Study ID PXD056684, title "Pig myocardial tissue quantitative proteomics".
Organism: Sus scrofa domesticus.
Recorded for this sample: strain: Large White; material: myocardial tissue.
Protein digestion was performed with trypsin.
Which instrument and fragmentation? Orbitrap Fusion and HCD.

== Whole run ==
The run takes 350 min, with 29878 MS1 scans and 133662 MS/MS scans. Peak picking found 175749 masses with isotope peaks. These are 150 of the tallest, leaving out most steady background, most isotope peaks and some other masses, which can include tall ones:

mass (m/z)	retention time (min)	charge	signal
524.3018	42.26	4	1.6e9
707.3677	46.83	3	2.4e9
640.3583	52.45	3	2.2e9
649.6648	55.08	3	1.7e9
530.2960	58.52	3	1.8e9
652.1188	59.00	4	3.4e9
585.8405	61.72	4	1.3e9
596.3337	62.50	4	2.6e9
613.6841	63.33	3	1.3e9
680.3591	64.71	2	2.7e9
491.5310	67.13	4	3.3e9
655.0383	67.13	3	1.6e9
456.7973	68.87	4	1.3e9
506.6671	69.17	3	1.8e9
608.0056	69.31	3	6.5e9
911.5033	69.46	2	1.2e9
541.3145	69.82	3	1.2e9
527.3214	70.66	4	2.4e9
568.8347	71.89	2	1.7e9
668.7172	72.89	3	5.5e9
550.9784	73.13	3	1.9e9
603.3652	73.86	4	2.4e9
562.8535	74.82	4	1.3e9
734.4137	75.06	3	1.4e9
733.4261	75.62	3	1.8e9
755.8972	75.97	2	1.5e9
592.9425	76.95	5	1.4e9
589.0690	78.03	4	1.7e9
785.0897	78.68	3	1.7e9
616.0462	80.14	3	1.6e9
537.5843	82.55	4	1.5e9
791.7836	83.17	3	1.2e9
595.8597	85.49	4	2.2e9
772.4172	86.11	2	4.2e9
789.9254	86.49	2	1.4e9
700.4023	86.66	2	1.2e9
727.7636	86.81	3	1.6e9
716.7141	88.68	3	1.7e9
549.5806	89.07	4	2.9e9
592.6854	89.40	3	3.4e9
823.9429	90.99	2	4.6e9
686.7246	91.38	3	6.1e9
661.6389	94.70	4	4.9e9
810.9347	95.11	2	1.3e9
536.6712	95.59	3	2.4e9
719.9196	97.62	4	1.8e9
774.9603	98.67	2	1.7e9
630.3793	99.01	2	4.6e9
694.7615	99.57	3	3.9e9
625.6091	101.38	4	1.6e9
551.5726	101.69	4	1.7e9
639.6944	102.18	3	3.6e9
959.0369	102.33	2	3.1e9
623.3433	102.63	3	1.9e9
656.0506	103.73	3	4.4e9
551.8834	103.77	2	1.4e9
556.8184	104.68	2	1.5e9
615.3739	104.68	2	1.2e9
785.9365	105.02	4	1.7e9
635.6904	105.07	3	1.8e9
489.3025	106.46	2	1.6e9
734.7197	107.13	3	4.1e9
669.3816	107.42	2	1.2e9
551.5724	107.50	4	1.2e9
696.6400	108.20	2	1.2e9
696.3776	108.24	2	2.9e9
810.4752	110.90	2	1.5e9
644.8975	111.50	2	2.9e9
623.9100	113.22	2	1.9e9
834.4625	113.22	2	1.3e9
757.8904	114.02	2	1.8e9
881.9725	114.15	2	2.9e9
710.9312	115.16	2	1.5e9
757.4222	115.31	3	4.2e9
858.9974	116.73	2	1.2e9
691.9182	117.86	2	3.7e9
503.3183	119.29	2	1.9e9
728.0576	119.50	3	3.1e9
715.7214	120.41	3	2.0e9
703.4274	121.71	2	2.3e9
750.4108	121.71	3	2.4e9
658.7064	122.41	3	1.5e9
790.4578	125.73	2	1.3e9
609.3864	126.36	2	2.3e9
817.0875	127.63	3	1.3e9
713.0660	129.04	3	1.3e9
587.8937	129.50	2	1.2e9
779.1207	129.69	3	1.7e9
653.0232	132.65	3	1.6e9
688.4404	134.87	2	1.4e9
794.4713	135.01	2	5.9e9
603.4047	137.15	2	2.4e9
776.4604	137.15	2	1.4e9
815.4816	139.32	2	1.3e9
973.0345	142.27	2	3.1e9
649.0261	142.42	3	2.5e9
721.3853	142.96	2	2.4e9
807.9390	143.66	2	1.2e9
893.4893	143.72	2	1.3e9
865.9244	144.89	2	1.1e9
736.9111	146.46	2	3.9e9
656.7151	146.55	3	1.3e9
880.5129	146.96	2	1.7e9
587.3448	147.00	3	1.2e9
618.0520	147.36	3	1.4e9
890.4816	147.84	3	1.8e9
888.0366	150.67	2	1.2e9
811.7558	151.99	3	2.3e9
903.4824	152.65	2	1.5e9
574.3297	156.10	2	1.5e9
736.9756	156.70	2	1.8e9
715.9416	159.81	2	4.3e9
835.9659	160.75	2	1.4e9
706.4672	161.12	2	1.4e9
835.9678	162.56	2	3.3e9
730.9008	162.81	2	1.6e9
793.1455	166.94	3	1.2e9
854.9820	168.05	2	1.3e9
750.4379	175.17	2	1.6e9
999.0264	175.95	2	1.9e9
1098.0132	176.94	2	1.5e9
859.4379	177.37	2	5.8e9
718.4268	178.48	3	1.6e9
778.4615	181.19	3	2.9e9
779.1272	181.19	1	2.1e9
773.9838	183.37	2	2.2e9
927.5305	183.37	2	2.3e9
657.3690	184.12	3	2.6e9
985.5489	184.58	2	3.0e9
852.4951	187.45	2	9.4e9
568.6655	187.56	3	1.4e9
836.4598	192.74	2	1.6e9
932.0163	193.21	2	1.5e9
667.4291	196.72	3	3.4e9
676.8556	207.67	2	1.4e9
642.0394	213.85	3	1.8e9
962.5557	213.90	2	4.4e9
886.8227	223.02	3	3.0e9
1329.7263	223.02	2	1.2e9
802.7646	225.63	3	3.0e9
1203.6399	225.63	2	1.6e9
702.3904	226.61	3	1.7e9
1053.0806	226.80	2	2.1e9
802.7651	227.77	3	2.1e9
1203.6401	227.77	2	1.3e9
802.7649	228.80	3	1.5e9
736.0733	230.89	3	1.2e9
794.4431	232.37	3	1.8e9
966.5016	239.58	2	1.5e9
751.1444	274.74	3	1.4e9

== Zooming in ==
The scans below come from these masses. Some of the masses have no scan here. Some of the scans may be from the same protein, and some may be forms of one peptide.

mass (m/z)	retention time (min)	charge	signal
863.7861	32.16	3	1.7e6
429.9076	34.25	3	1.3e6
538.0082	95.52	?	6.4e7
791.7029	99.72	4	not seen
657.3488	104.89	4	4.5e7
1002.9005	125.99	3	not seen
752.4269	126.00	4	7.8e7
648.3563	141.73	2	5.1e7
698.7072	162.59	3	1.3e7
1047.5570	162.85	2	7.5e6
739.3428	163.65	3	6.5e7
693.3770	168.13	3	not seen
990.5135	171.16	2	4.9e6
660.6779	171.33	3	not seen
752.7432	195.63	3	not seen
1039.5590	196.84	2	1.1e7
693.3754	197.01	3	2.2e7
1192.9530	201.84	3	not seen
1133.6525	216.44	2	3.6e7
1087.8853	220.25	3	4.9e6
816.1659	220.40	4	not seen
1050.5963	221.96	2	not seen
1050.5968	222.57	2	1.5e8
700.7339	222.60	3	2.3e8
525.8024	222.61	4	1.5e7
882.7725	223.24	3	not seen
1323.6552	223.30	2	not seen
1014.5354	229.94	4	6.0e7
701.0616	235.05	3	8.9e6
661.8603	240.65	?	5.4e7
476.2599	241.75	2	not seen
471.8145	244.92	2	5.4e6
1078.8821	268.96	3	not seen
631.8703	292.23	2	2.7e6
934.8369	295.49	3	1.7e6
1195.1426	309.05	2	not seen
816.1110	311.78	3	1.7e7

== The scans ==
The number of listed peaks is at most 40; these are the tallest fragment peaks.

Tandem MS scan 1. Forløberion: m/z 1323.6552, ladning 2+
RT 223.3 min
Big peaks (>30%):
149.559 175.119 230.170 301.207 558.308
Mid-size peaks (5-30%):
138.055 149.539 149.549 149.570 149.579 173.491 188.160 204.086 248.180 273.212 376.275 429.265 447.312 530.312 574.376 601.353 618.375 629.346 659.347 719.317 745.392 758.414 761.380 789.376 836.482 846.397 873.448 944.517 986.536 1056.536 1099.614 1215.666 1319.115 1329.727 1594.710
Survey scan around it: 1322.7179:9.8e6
Top hit: (+229.16)-AQEAC(+57.02)GPLEMDSALSVVQNLER [99%]
Fragment annotation: y1 175.119, whole tag 230.170, a1 273.212, b1 301.207, b2 429.265, a3 530.312, b3 558.308, a4 601.353, b4 629.346, y5 659.347, y6 758.414, a5 761.380, b5 789.376, b6 846.397, y8 944.517, b8 1056.536, y11 1215.666

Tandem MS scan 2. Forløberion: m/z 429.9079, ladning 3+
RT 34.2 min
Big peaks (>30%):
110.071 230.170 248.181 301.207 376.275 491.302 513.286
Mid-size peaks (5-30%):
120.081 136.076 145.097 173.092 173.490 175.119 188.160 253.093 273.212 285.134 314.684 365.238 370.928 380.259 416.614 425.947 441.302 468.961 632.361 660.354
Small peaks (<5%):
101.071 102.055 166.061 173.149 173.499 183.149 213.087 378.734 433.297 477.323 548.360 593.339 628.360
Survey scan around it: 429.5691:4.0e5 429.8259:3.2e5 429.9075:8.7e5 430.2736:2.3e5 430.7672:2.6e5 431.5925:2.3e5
Top hit: (+229.16)-APDFHDK(+229.16) [99%]
Fragment annotation: imm(H) 110.071, imm(F) 120.081, internal PD 213.087, whole tag 230.170, internal HD 253.093, a1 273.212, internal FH 285.134, b1 301.207, y3(2+) 314.684, y1 376.275, y2 491.302, b3 513.286, y3 628.360, a4 632.361, b4 660.354

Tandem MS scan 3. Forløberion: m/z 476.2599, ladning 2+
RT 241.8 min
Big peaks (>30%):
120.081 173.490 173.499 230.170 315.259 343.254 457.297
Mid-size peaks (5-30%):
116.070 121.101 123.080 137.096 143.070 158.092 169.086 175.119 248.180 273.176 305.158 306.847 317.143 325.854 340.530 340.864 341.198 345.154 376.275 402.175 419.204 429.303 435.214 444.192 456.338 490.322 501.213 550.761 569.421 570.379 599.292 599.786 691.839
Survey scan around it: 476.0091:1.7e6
Top hit: unknown

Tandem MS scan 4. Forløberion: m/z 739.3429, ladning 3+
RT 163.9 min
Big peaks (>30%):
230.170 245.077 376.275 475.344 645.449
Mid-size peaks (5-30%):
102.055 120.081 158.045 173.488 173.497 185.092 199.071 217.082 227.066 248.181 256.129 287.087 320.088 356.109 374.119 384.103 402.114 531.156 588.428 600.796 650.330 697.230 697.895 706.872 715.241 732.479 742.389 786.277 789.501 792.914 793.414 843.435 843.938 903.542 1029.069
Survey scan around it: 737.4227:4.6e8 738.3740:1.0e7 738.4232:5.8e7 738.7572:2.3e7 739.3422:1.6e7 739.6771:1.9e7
Top hit: (+42.01)-DEWGYRC(+57.02)RFHEDFK(+229.16) [90%]
Fragment annotation: imm(E) 102.055, imm(F) 120.081, b1 158.045, whole tag 230.170, b2 287.087, y1 376.275, y10(2+) 843.938

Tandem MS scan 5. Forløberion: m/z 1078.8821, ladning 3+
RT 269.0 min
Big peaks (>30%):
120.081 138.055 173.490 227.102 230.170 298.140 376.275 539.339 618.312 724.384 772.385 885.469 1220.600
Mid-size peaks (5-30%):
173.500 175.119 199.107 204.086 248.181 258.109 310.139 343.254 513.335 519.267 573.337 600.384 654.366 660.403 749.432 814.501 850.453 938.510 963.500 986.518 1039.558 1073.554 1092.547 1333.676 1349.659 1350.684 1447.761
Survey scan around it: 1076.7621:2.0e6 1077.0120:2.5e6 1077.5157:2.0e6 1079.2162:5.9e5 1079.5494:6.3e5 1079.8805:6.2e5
Top hit: (+229.16)-IC(+57.02)DPGLTSFEPEALGNLVEGMDFHK(+229.16) [99%]
Fragment annotation: imm(F) 120.081, whole tag 230.170, internal PEA 298.140, b1 343.254, y1 376.275, y2 513.335, b3 618.312, y3 660.403, b5 772.385, b6 885.469, y6 963.500, b7 986.518, b8 1073.554, b10 1349.659

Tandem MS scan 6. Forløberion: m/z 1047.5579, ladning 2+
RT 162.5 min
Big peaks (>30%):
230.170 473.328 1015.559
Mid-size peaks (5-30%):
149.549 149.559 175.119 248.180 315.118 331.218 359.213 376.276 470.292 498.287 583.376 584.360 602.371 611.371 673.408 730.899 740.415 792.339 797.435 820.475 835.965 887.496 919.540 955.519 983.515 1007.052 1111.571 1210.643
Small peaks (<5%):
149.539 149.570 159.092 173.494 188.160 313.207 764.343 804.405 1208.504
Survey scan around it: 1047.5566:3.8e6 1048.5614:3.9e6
Top hit: (+229.16)-M(+15.99)GQLEGWQVFAEPK(+229.16) [99%]
Fragment annotation: imm(W) 159.092, whole tag 230.170, y1 376.276, y2 473.328, b3-CH4SO 498.287, y3-H2O 584.360, y3 602.371, b4-CH4SO 611.371, y4 673.408, b5-CH4SO 740.415, b6-CH4SO 797.435, b5 804.405, y5 820.475, y6 919.540, b7-CH4SO 983.515, precursor-CH4SO(2+) 1015.559, b8-CH4SO 1111.571, b9-CH4SO 1210.643

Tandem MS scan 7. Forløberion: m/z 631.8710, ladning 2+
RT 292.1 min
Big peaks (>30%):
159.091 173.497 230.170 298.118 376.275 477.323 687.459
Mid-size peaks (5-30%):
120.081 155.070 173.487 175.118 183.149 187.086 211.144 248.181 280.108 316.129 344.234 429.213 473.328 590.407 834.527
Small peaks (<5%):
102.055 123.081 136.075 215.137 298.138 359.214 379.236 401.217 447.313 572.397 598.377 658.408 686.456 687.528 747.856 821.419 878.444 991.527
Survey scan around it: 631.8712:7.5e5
Top hit: (+42.01)-SWLFPLTK(+229.16) [99%]
Fragment annotation: a1 102.055, imm(F) 120.081, imm(W) 159.091, internal PL-CO 183.149, internal PL 211.144, internal LT 215.137, whole tag 230.170, b2-H2O 298.118, b2 316.129, y4(2+) 344.234, y1 376.275, a3 401.217, b3 429.213, y2 477.323, y3-H2O 572.397, y3 590.407, y4 687.459, y5 834.527

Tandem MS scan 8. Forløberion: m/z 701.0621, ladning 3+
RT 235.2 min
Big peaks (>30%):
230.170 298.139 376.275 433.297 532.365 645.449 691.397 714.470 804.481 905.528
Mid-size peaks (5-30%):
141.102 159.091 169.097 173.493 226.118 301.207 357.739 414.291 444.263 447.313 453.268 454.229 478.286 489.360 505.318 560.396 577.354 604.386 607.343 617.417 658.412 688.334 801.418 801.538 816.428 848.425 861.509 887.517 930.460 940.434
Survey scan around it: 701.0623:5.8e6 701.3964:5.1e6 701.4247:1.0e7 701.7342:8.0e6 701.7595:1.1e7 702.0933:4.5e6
Top hit: (+229.16)-ALPFWN(+0.98)DEIAPQIK(+229.16) [90%]
Fragment annotation: imm(W) 159.091, whole tag 230.170, b1 301.207, y4(2+) 357.739, y1 376.275, b2 414.291, y2 489.360, y7-H2O(2+) 505.318, y3 617.417, b4 658.412, y4 714.470

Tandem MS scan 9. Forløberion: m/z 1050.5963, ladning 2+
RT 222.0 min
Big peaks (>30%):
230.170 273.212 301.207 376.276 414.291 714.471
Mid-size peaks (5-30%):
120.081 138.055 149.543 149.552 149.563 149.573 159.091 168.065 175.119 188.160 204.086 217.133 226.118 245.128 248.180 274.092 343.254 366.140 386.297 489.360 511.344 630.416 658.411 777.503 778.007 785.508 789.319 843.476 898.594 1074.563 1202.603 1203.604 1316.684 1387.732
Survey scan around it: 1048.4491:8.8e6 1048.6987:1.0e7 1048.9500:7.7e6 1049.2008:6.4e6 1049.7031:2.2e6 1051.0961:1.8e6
Against scan 8, the neutral mass is about 0.99 Da lighter. Recurring here: that scan's b1, b2, b4, y1, y2 and y4.
Top hit: (+229.16)-ALPFWNDEIAPQIK(+229.16) [99%]
Fragment annotation: imm(F) 120.081, imm(W) 159.091, internal PF-CO 217.133, internal PQ 226.118, whole tag 230.170, internal PF 245.128, a1 273.212, b1 301.207, y1 376.276, a2 386.297, b2 414.291, y2 489.360, b3 511.344, a4 630.416, b4 658.411, y4 714.471, y5 785.508, internal PFWNDE 789.319, y6 898.594, b8 1202.603, b8 13C 1203.604

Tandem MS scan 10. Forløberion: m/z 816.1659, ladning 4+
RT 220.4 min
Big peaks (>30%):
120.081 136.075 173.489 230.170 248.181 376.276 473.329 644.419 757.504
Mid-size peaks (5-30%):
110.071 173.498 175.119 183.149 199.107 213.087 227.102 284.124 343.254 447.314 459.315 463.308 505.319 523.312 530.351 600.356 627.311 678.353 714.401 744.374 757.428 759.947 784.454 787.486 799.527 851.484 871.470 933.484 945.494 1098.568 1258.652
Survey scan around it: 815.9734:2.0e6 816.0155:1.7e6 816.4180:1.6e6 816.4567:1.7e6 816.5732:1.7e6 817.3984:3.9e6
Top hit: (+229.16)-ELQNTPDAIPESGVEPPPLDTAWVEATR [90%]
Fragment annotation: y1 175.119, whole tag 230.170, b3 600.356, y12(2+) 678.353, b4 714.401, y6-NH3 744.374, y8 933.484, b8 1098.568, y11 1258.652

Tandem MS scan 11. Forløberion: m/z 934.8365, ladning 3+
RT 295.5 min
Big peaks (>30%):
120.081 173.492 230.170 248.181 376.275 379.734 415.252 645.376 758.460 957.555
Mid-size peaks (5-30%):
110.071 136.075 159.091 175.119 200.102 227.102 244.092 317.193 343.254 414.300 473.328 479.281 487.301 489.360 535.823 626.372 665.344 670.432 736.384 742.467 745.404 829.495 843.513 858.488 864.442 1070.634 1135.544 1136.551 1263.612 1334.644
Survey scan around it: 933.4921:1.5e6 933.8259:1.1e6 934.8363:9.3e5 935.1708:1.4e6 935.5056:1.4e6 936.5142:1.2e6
Top hit: (+229.16)-AVSSAIAQLLGEVAQGNENYAGIAAR [90%]
Fragment annotation: imm(Y) 136.075, y1 175.119, whole tag 230.170, y3 317.193, b5 645.376, b6 758.460, b7 829.495, b8 957.555, b9 1070.634, y11 1135.544, y11 13C 1136.551, y12 1263.612, y13 1334.644

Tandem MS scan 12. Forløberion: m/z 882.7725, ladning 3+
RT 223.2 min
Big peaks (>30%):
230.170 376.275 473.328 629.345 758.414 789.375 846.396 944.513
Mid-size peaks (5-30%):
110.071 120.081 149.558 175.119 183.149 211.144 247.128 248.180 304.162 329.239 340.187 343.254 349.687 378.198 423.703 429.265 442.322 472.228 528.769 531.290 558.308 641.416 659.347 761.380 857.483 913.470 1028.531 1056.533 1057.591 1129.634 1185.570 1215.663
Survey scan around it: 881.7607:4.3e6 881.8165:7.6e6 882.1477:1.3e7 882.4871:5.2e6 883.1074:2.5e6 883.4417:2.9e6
The same neutral mass as scan 1, at another charge and at about the same time. Recurring here: scan 1's b5, b6, b8, y1, y5, y6, y8 and y11.
Top hit: (+229.16)-AQEAC(+57.02)GPLEMDSALSVVQNLER [99%]
Fragment annotation: y1 175.119, internal PL-CO 183.149, internal PL 211.144, whole tag 230.170, y2 304.162, internal PLE 340.187, b2 429.265, y4 531.290, b3 558.308, b4 629.345, y5 659.347, y6 758.414, a5 761.380, b5 789.375, b6 846.396, y7 857.483, y8 944.513, b8 1056.533, y9 1057.591, b9 1185.570, y11 1215.663

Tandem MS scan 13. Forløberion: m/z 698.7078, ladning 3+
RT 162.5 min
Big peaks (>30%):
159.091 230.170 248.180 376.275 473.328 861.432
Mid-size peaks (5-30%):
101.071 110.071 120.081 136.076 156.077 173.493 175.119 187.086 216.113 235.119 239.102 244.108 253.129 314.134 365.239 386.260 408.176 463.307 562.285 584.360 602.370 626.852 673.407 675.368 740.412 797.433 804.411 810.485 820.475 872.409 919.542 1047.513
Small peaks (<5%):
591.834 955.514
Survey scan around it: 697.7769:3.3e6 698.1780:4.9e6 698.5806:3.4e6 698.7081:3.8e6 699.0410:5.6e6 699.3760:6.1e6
The same neutral mass as scan 6, in a different charge state and at about the same time. The peaks in common include that scan's b5, y1, y2, y3, y4, y5 and y6.
Top hit: (+229.16)-M(+15.99)GQLEGWQVFAEPK(+229.16) [99%]
Fragment annotation: imm(Q) 101.071, imm(F) 120.081, imm(W) 159.091, internal GW-CO 216.113, whole tag 230.170, internal GW 244.108, y1 376.275, y2 473.328, b3 562.285, y3-H2O 584.360, y3 602.370, y4 673.407, b4 675.368, b5-CH4SO 740.412, b6-CH4SO 797.433, b5 804.411, y5 820.475, b6 861.432, y6 919.542, b7 1047.513

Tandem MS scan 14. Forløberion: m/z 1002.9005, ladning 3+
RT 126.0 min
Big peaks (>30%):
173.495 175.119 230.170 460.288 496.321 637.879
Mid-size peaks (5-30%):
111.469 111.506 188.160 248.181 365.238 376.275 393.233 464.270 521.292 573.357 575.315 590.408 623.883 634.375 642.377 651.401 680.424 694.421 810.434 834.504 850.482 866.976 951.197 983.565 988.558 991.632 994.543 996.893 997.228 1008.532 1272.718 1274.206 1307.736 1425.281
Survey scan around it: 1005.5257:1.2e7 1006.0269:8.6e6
Top hit: (+229.16)-YAGLK(+229.16)PGELPTC(+57.02)ESLK(+229.16)DTIAR [99%]
Fragment annotation: y1 175.119, whole tag 230.170, a1 365.238, b1 393.233, y4 460.288, b2 464.270, b5(2+) 496.321, b3 521.292, b7(2+) 573.357, y5 575.315, b4 634.375, b8(2+) 637.879, b9(2+) 694.421, y12(2+) 810.434, y13(2+) 866.976, b5 991.632, precursor-H2O(3+) 996.893, precursor-NH3(3+) 997.228, y16(2+) 1008.532, b17(2+) 1274.206, y20(2+) 1307.736

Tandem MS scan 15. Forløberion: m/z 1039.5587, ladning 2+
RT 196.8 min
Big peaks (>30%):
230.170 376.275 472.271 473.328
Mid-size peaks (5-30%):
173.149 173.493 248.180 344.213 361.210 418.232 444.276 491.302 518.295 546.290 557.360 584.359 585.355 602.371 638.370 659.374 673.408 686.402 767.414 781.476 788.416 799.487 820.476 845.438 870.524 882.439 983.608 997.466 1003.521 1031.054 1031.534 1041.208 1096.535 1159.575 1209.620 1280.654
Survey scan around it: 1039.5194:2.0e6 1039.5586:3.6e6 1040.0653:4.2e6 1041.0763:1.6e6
Relative to scan 6, the neutral mass is about 16.00 Da lighter. Shared peaks include scan 6's y1, y2, y3, y4 and y5. Moved by the same mass: that scan's b5 to 788.416.
Top hit: (+229.16)-MGQLEGWQVFAEPK(+229.16) [99%]
Fragment annotation: whole tag 230.170, b1 361.210, y1 376.275, b2 418.232, y2 473.328, a3 518.295, b3 546.290, y3-H2O 584.359, y3 602.371, b4 659.374, y4 673.408, b5 788.416, y5 820.476, b6 845.438, precursor-NH3(2+) 1031.054, b8 1159.575
Likely co-fragmented peptide: (+229.16)-NQITLALVDDEFDK(+229.16) [z=2] - b2 472.271, y2 491.302, b3 585.355, y3 638.370, b4 686.402, y4 767.414, b5 799.487, b6 870.524, y5 882.439, b7 983.608, y6 997.466, y7 1096.535, y8 1209.620, y9 1280.654

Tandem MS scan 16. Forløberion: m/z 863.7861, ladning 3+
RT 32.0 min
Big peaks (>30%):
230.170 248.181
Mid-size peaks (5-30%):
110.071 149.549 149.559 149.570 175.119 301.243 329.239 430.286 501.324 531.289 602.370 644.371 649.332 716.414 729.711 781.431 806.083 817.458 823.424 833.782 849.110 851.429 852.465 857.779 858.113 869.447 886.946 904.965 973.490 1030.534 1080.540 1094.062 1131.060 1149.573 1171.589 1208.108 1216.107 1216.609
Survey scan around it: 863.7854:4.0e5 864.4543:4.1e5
Top hit: (+229.16)-LIEMTAEYAC(+57.02)TRK(+229.16)QFNR [10%]; or (+229.16)-AVAAGNSC(+57.02)RQEDVIATANLSRR with an M+1 precursor [10%]; or (+229.16)-AVAAGN(+0.98)SC(+57.02)RQEDVIATANLSRR [10%]; or (+229.16)-AVAAGNSC(+57.02)RQ(+0.98)EDVIATANLSRR [10%]
Fragment annotation for the first candidate: y1 175.119, b4 716.414, b5 817.458, y11(2+) 851.429, precursor-H2O(3+) 857.779, precursor-NH3(3+) 858.113, y12(2+) 886.946, b16(2+) 1208.108

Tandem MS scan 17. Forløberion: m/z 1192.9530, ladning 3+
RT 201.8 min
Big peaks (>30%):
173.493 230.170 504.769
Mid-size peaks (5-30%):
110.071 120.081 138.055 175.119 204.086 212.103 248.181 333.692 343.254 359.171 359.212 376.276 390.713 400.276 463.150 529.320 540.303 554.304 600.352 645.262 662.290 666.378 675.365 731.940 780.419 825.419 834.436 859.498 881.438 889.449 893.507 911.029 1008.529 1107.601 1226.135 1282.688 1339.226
Top hit: unassigned

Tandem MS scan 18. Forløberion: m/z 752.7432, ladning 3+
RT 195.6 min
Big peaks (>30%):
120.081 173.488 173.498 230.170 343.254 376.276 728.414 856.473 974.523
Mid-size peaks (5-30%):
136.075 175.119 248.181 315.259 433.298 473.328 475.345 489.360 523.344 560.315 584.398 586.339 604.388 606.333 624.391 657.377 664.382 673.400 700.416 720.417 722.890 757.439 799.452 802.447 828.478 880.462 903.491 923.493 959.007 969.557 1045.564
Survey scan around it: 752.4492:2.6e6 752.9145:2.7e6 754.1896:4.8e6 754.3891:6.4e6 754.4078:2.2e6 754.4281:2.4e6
Top hit: (+229.16)-LNEAAAGLNQAATELVQASR [99%]
Fragment annotation: y1 175.119, whole tag 230.170, a1 315.259, b1 343.254, y5 560.315, b3 586.339, b4 657.377, y6 673.400, a5 700.416, b5 728.414, b6 799.452, y7 802.447, a7 828.478, b7 856.473, y8 903.491, b8 969.557, y9 974.523, y10 1045.564

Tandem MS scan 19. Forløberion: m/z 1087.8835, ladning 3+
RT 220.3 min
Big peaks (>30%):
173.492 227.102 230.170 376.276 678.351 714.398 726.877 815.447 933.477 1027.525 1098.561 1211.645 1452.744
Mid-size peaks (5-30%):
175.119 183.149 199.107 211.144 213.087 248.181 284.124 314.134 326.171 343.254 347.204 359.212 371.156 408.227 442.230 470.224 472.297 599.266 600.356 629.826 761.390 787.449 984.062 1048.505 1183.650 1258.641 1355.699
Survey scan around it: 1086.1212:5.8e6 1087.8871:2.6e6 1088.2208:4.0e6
The same neutral mass as scan 10, in a different charge state and at about the same time. Recurring here: that scan's b3, b4, b8, y1, y8, y11 and y12(2+).
Top hit: (+229.16)-ELQNTPDAIPESGVEPPPLDTAWVEATR [99%]
Fragment annotation: y1 175.119, internal IP-CO 183.149, internal TP 199.107, internal IP 211.144, internal PD 213.087, internal PE 227.102, whole tag 230.170, internal PDA 284.124, internal TPD 314.134, internal VEP 326.171, y3 347.204, b1 359.212, internal PESG 371.156, internal PESGV 470.224, b2 472.297, internal PESGVE 599.266, b3 600.356, y11(2+) 629.826, y12(2+) 678.351, b4 714.398, y13(2+) 726.877, y6 761.390, a5 787.449, b5 815.447, y8 933.477, b7 1027.525, y9 1048.505, b8 1098.561, a9 1183.650, b9 1211.645, y11 1258.641, y12 1355.699, y13 1452.744

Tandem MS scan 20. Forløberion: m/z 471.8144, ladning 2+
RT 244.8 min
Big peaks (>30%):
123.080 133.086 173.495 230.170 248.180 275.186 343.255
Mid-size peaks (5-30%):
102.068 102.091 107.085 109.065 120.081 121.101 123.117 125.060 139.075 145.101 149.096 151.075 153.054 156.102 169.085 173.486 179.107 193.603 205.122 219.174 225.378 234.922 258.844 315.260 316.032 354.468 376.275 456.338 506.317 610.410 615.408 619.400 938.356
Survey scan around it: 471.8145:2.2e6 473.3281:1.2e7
Top hit: no reliable match

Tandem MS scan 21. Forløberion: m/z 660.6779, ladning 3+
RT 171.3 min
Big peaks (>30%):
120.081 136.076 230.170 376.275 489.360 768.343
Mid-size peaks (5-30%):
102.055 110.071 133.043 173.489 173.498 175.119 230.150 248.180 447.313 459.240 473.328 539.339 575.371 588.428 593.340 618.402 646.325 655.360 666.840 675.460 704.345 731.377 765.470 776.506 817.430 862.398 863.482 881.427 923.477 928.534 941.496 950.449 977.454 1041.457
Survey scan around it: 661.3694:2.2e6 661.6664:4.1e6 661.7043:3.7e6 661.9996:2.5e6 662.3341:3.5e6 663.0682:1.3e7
Top hit: (+229.16)-M(+15.99)EFDIC(+57.02)YTSVLK(+229.16) [99%]
Fragment annotation: imm(E) 102.055, imm(F) 120.081, imm(C(cam)) 133.043, imm(Y) 136.076, whole tag 230.170, y1 376.275, y2 489.360, y3 588.428, y9-H2O(2+) 655.360, y4 675.460, b4-CH4SO 704.345, b4 768.343, y5 776.506, b5-CH4SO 817.430, b5 881.427, b6-CH4SO 977.454, b6 1041.457

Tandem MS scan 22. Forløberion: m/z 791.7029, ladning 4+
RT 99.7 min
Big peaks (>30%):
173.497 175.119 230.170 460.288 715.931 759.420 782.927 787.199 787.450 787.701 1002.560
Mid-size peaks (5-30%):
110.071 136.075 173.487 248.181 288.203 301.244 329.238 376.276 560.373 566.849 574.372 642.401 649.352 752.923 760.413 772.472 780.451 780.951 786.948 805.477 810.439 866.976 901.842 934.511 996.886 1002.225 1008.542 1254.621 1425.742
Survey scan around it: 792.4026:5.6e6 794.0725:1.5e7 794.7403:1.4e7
Top hit: (+229.16)-RYAGLK(+229.16)PGELPTC(+57.02)ESLK(+229.16)DTIAR with an M+1 precursor [90%]
Fragment annotation: imm(Y) 136.075, y1 175.119, whole tag 230.170, y4 460.288, y8(2+) 566.849, b6(2+) 574.372, b8-H2O(2+) 642.401, b9(2+) 715.931, b10(2+) 772.472, precursor-H2O(4+) 786.948, precursor-NH3(4+) 787.199, precursor-NH3(4+) 13C 787.450, precursor-NH3(4+) 13C2 787.701, y12(2+) 810.439, y13(2+) 866.976, b18(3+) 901.842, y16(2+) 1008.542

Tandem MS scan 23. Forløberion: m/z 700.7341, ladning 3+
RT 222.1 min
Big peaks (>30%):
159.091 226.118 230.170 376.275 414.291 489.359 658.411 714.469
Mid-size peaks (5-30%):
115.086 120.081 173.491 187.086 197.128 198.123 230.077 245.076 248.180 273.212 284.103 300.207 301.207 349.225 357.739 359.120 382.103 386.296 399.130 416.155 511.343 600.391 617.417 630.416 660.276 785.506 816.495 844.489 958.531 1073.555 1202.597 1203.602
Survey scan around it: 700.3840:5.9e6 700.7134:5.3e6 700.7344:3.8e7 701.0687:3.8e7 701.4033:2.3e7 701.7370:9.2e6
Same neutral mass as scan 9, at another charge and at about the same time. Recurring here: that scan's b2, b3, b4, b8, y1, y2, y4 and y5.
Top hit: (+229.16)-ALPFWNDEIAPQIK(+229.16) [99%]
Fragment annotation: imm(F) 120.081, imm(W) 159.091, internal PQ-CO 198.123, internal PQ 226.118, internal ND 230.077, whole tag 230.170, internal DE 245.076, a1 273.212, b1 301.207, y4-NH3(2+) 349.225, y4(2+) 357.739, internal NDE 359.120, y1 376.275, a2 386.296, b2 414.291, internal WND 416.155, y2 489.359, b3 511.343, y3-NH3 600.391, y3 617.417, a4 630.416, b4 658.411, internal PFWND 660.276, y4 714.469, y5 785.506, a5 816.495, b5 844.489, b6 958.531, b7 1073.555, b8 1202.597, b8 13C 1203.602

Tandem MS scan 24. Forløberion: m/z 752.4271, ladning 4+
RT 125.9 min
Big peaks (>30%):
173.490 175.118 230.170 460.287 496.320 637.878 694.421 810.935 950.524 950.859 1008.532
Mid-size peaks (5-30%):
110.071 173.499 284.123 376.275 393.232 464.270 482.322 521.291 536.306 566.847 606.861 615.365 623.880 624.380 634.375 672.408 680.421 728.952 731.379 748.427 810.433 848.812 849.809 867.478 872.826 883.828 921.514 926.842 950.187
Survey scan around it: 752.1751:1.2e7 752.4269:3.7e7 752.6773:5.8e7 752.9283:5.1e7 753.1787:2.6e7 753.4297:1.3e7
Same neutral mass as scan 14, in a different charge state and at about the same time. Shared peaks include that scan's b4, b5(2+), b8(2+), b9(2+), y1, y4, y12(2+) and y16(2+).
Top hit: (+229.16)-YAGLK(+229.16)PGELPTC(+57.02)ESLK(+229.16)DTIAR [99%]
Fragment annotation: y1 175.118, whole tag 230.170, internal PGE 284.123, b1 393.232, y4 460.287, b2 464.270, b5(2+) 496.320, b3 521.291, y8(2+) 566.847, b4 634.375, b8(2+) 637.878, b9(2+) 694.421, y12(2+) 810.433, y12(2+) 13C 810.935, b17(3+) 849.809, y16(2+) 1008.532

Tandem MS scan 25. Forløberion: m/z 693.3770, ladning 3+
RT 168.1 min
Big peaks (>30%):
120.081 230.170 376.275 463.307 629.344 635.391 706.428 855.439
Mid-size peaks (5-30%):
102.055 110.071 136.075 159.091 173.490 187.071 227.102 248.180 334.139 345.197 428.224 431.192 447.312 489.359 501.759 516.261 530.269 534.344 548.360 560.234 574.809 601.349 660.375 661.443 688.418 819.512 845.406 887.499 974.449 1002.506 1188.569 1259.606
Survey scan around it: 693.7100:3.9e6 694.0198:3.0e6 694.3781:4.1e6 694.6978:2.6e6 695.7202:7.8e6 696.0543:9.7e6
Top hit: (+229.16)-N(+0.98)GNLPEFGEAIATASK(+229.16) [98%]
Fragment annotation: imm(E) 102.055, imm(F) 120.081, internal GE 187.071, internal PE 227.102, whole tag 230.170, internal EFG 334.139, b1 345.197, y1 376.275, internal PEFG 431.192, y2 463.307, b3 516.261, y3 534.344, internal PEFGE 560.234, a4 601.349, b4 629.344, y4 635.391, y5-H2O 688.418, y5 706.428, y6 819.512, b6 855.439, b7 1002.506, b9 1188.569, b10 1259.606

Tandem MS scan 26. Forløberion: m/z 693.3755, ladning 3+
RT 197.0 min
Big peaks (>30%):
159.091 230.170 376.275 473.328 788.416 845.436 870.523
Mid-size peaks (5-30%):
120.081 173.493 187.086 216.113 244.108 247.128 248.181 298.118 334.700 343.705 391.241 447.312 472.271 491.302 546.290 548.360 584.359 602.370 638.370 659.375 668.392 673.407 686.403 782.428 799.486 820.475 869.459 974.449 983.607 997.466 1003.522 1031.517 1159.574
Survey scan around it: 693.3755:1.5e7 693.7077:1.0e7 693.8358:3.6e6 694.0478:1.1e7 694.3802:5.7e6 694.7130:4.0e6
Same neutral mass as scan 15, in a different charge state and at about the same time. The peaks in common include that scan's b5, b6, b8, y1, y2, y3, y4 and y5.
Top hit: (+229.16)-MGQLEGWQVFAEPK(+229.16) [99%]
Fragment annotation: imm(F) 120.081, imm(W) 159.091, internal GW-CO 216.113, whole tag 230.170, internal GW 244.108, y1 376.275, y2 473.328, b3 546.290, y3-H2O 584.359, y3 602.370, b4 659.375, y4 673.407, b5 788.416, y5 820.475, b6 845.436, a7 1003.522, b7 1031.517, b8 1159.574

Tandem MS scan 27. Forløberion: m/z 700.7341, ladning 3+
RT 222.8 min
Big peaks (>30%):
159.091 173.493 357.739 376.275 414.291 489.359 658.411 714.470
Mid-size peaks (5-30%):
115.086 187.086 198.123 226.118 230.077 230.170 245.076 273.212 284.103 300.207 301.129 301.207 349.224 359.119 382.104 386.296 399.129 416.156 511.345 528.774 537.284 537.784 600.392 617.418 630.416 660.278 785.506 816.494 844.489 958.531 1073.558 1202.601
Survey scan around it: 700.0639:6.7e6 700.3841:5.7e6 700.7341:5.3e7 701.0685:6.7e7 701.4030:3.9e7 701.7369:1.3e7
Same precursor as scan 23. The peaks in common include that scan's b7, b8, y1, y2, y3, y4, y4(2+) and y5.
Top hit: (+229.16)-ALPFWNDEIAPQIK(+229.16) [99%]
Fragment annotation: imm(W) 159.091, internal PQ-CO 198.123, internal PQ 226.118, internal ND 230.077, whole tag 230.170, internal DE 245.076, a1 273.212, internal WN 301.129, b1 301.207, y4-NH3(2+) 349.224, y4(2+) 357.739, internal NDE 359.119, y1 376.275, a2 386.296, b2 414.291, internal WND 416.156, y2 489.359, b3 511.345, y3-NH3 600.392, y3 617.418, a4 630.416, b4 658.411, internal PFWND 660.278, y4 714.470, y5 785.506, a5 816.494, b5 844.489, b6 958.531, b7 1073.558, b8 1202.601

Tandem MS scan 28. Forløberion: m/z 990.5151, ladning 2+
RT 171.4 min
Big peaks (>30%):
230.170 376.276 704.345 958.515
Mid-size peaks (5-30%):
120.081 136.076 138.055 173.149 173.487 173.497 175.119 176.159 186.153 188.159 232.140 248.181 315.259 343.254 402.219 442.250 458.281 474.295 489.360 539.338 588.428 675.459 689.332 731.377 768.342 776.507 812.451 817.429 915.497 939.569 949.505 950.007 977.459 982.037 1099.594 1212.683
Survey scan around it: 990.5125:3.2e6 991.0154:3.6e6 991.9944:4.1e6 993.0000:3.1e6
The same neutral mass as scan 21, at another charge and at about the same time. Recurring here: scan 21's b4, y1, y2, y3, y4 and y5.
Top hit: (+229.16)-M(+15.99)EFDIC(+57.02)YTSVLK(+229.16) [99%]
Fragment annotation: imm(F) 120.081, imm(Y) 136.076, whole tag 230.170, y1 376.276, b2-CH4SO 442.250, y2 489.360, y3 588.428, y4 675.459, b4-CH4SO 704.345, b4 768.342, y5 776.507, b5-CH4SO 817.429, y6 939.569, precursor-CH4SO(2+) 958.515, b6-CH4SO 977.459, y7 1099.594, y8 1212.683

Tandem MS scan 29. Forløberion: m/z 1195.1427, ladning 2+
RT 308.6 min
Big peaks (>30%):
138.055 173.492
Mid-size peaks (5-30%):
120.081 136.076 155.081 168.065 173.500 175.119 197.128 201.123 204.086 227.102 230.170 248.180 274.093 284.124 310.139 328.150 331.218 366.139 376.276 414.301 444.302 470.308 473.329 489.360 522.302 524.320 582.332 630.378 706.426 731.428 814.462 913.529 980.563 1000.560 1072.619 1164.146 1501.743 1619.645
Top hit: (+229.16)-TLWTILDGTDQM(+15.99)WLPVVR [90%]
Fragment annotation: y1 175.119, whole tag 230.170, b1 331.218, b2 444.302, y4 470.308, b3 630.378, b4 731.428, y8-CH4SO 980.563, b7 1072.619

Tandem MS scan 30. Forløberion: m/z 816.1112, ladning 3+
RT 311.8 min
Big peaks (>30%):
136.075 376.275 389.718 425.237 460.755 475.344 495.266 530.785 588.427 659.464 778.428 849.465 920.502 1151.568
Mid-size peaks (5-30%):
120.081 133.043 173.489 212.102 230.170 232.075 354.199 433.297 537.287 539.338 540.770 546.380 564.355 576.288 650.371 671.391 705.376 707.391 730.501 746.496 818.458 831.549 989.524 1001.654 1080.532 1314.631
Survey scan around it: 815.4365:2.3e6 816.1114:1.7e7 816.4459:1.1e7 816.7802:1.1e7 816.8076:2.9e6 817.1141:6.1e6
Top hit: (+229.16)-SYGIGAAAC(+57.02)AYMGLTAALVK(+229.16) [99%]
Fragment annotation: imm(C(cam)) 133.043, imm(Y) 136.075, whole tag 230.170, internal AC(+57.02) 232.075, y1 376.275, y2 475.344, b3 537.287, y3 588.427, b4 650.371, y4 659.464, b5 707.391, y5 730.501, b6 778.428, y6 831.549, b7 849.465, b8 920.502, y8 1001.654, b9 1080.532, b10 1151.568, b11 1314.631

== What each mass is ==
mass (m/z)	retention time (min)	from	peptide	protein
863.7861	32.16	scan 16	(+229.16)-LIEMTAEYAC(+57.02)TRK(+229.16)QFNR (only a guess)	-
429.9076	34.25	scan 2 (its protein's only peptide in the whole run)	(+229.16)-APDFHDK(+229.16)	Cytochrome c oxidase subunit 7B, mitochondrial (A0A8D0Y2E1) (rests on one peptide)
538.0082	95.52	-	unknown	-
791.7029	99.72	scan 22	(+229.16)-RYAGLK(+229.16)PGELPTC(+57.02)ESLK(+229.16)DTIAR with an M+1 precursor	PGAM2
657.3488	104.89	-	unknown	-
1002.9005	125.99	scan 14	(+229.16)-YAGLK(+229.16)PGELPTC(+57.02)ESLK(+229.16)DTIAR	PGAM2
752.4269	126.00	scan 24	(+229.16)-YAGLK(+229.16)PGELPTC(+57.02)ESLK(+229.16)DTIAR	PGAM2
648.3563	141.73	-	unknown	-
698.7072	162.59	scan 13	(+229.16)-M(+15.99)GQLEGWQVFAEPK(+229.16)	NDUFA11
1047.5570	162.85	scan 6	(+229.16)-M(+15.99)GQLEGWQVFAEPK(+229.16)	NDUFA11
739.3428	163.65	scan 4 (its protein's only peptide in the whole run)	(+42.01)-DEWGYRC(+57.02)RFHEDFK(+229.16)	P2Y purinoceptor 2 (A0A8D1S892) (rests on one peptide)
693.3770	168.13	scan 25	(+229.16)-N(+0.98)GNLPEFGEAIATASK(+229.16)	TLN1
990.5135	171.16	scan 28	(+229.16)-M(+15.99)EFDIC(+57.02)YTSVLK(+229.16)	PGAM2
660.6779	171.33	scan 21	(+229.16)-M(+15.99)EFDIC(+57.02)YTSVLK(+229.16)	PGAM2
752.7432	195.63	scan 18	(+229.16)-LNEAAAGLNQAATELVQASR	TLN1
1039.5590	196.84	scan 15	(+229.16)-MGQLEGWQVFAEPK(+229.16)	NDUFA11
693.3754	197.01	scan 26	(+229.16)-MGQLEGWQVFAEPK(+229.16)	NDUFA11
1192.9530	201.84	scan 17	unknown	-
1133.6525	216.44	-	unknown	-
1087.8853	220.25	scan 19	(+229.16)-ELQNTPDAIPESGVEPPPLDTAWVEATR	GPS1
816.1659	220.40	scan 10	(+229.16)-ELQNTPDAIPESGVEPPPLDTAWVEATR	GPS1
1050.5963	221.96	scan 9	(+229.16)-ALPFWNDEIAPQIK(+229.16)	PGAM2
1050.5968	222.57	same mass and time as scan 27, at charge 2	(+229.16)-ALPFWNDEIAPQIK(+229.16)	PGAM2
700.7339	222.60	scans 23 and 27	(+229.16)-ALPFWNDEIAPQIK(+229.16)	PGAM2
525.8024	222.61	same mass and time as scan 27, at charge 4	(+229.16)-ALPFWNDEIAPQIK(+229.16)	PGAM2
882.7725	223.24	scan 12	(+229.16)-AQEAC(+57.02)GPLEMDSALSVVQNLER	TLN1
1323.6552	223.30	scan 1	(+229.16)-AQEAC(+57.02)GPLEMDSALSVVQNLER	TLN1
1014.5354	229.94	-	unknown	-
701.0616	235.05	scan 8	(+229.16)-ALPFWN(+0.98)DEIAPQIK(+229.16)	PGAM2
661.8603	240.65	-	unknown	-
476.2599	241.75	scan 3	unknown	-
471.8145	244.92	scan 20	unknown	-
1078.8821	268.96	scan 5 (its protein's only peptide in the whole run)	(+229.16)-IC(+57.02)DPGLTSFEPEALGNLVEGMDFHK(+229.16)	CAMK2G (rests on one peptide)
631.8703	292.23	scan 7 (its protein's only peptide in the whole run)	(+42.01)-SWLFPLTK(+229.16)	VPS37A (rests on one peptide)
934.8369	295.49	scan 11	(+229.16)-AVSSAIAQLLGEVAQGNENYAGIAAR	TLN1
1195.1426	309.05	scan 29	(+229.16)-TLWTILDGTDQM(+15.99)WLPVVR	PGAM2
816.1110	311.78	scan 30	(+229.16)-SYGIGAAAC(+57.02)AYMGLTAALVK(+229.16)	NDUFA11

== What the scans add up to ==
- Scans 1, 11, 12, 18 and 25: 4 peptides of Talin 1 (TLN1, A0A8D0MJU2). These scans cover residues 1041-1062, 1097-1122, 1309-1328 and 1483-1498 of its 2608 residues.
- Scans 6, 13, 15, 26 and 30: 2 peptides of NADH dehydrogenase [ubiquinone] 1 alpha subcomplex subunit 11 (NDUFA11, A0A8D1UWC0). These scans cover residues 107-140 of its 141 residues.
- Scans 8, 9, 14, 21, 22, 23, 24, 27, 28 and 29: 5 peptides of Phosphoglycerate mutase (PGAM2, B5KJG2). These scans cover residues 50-61, 66-83 and 141-176 of its 253 residues.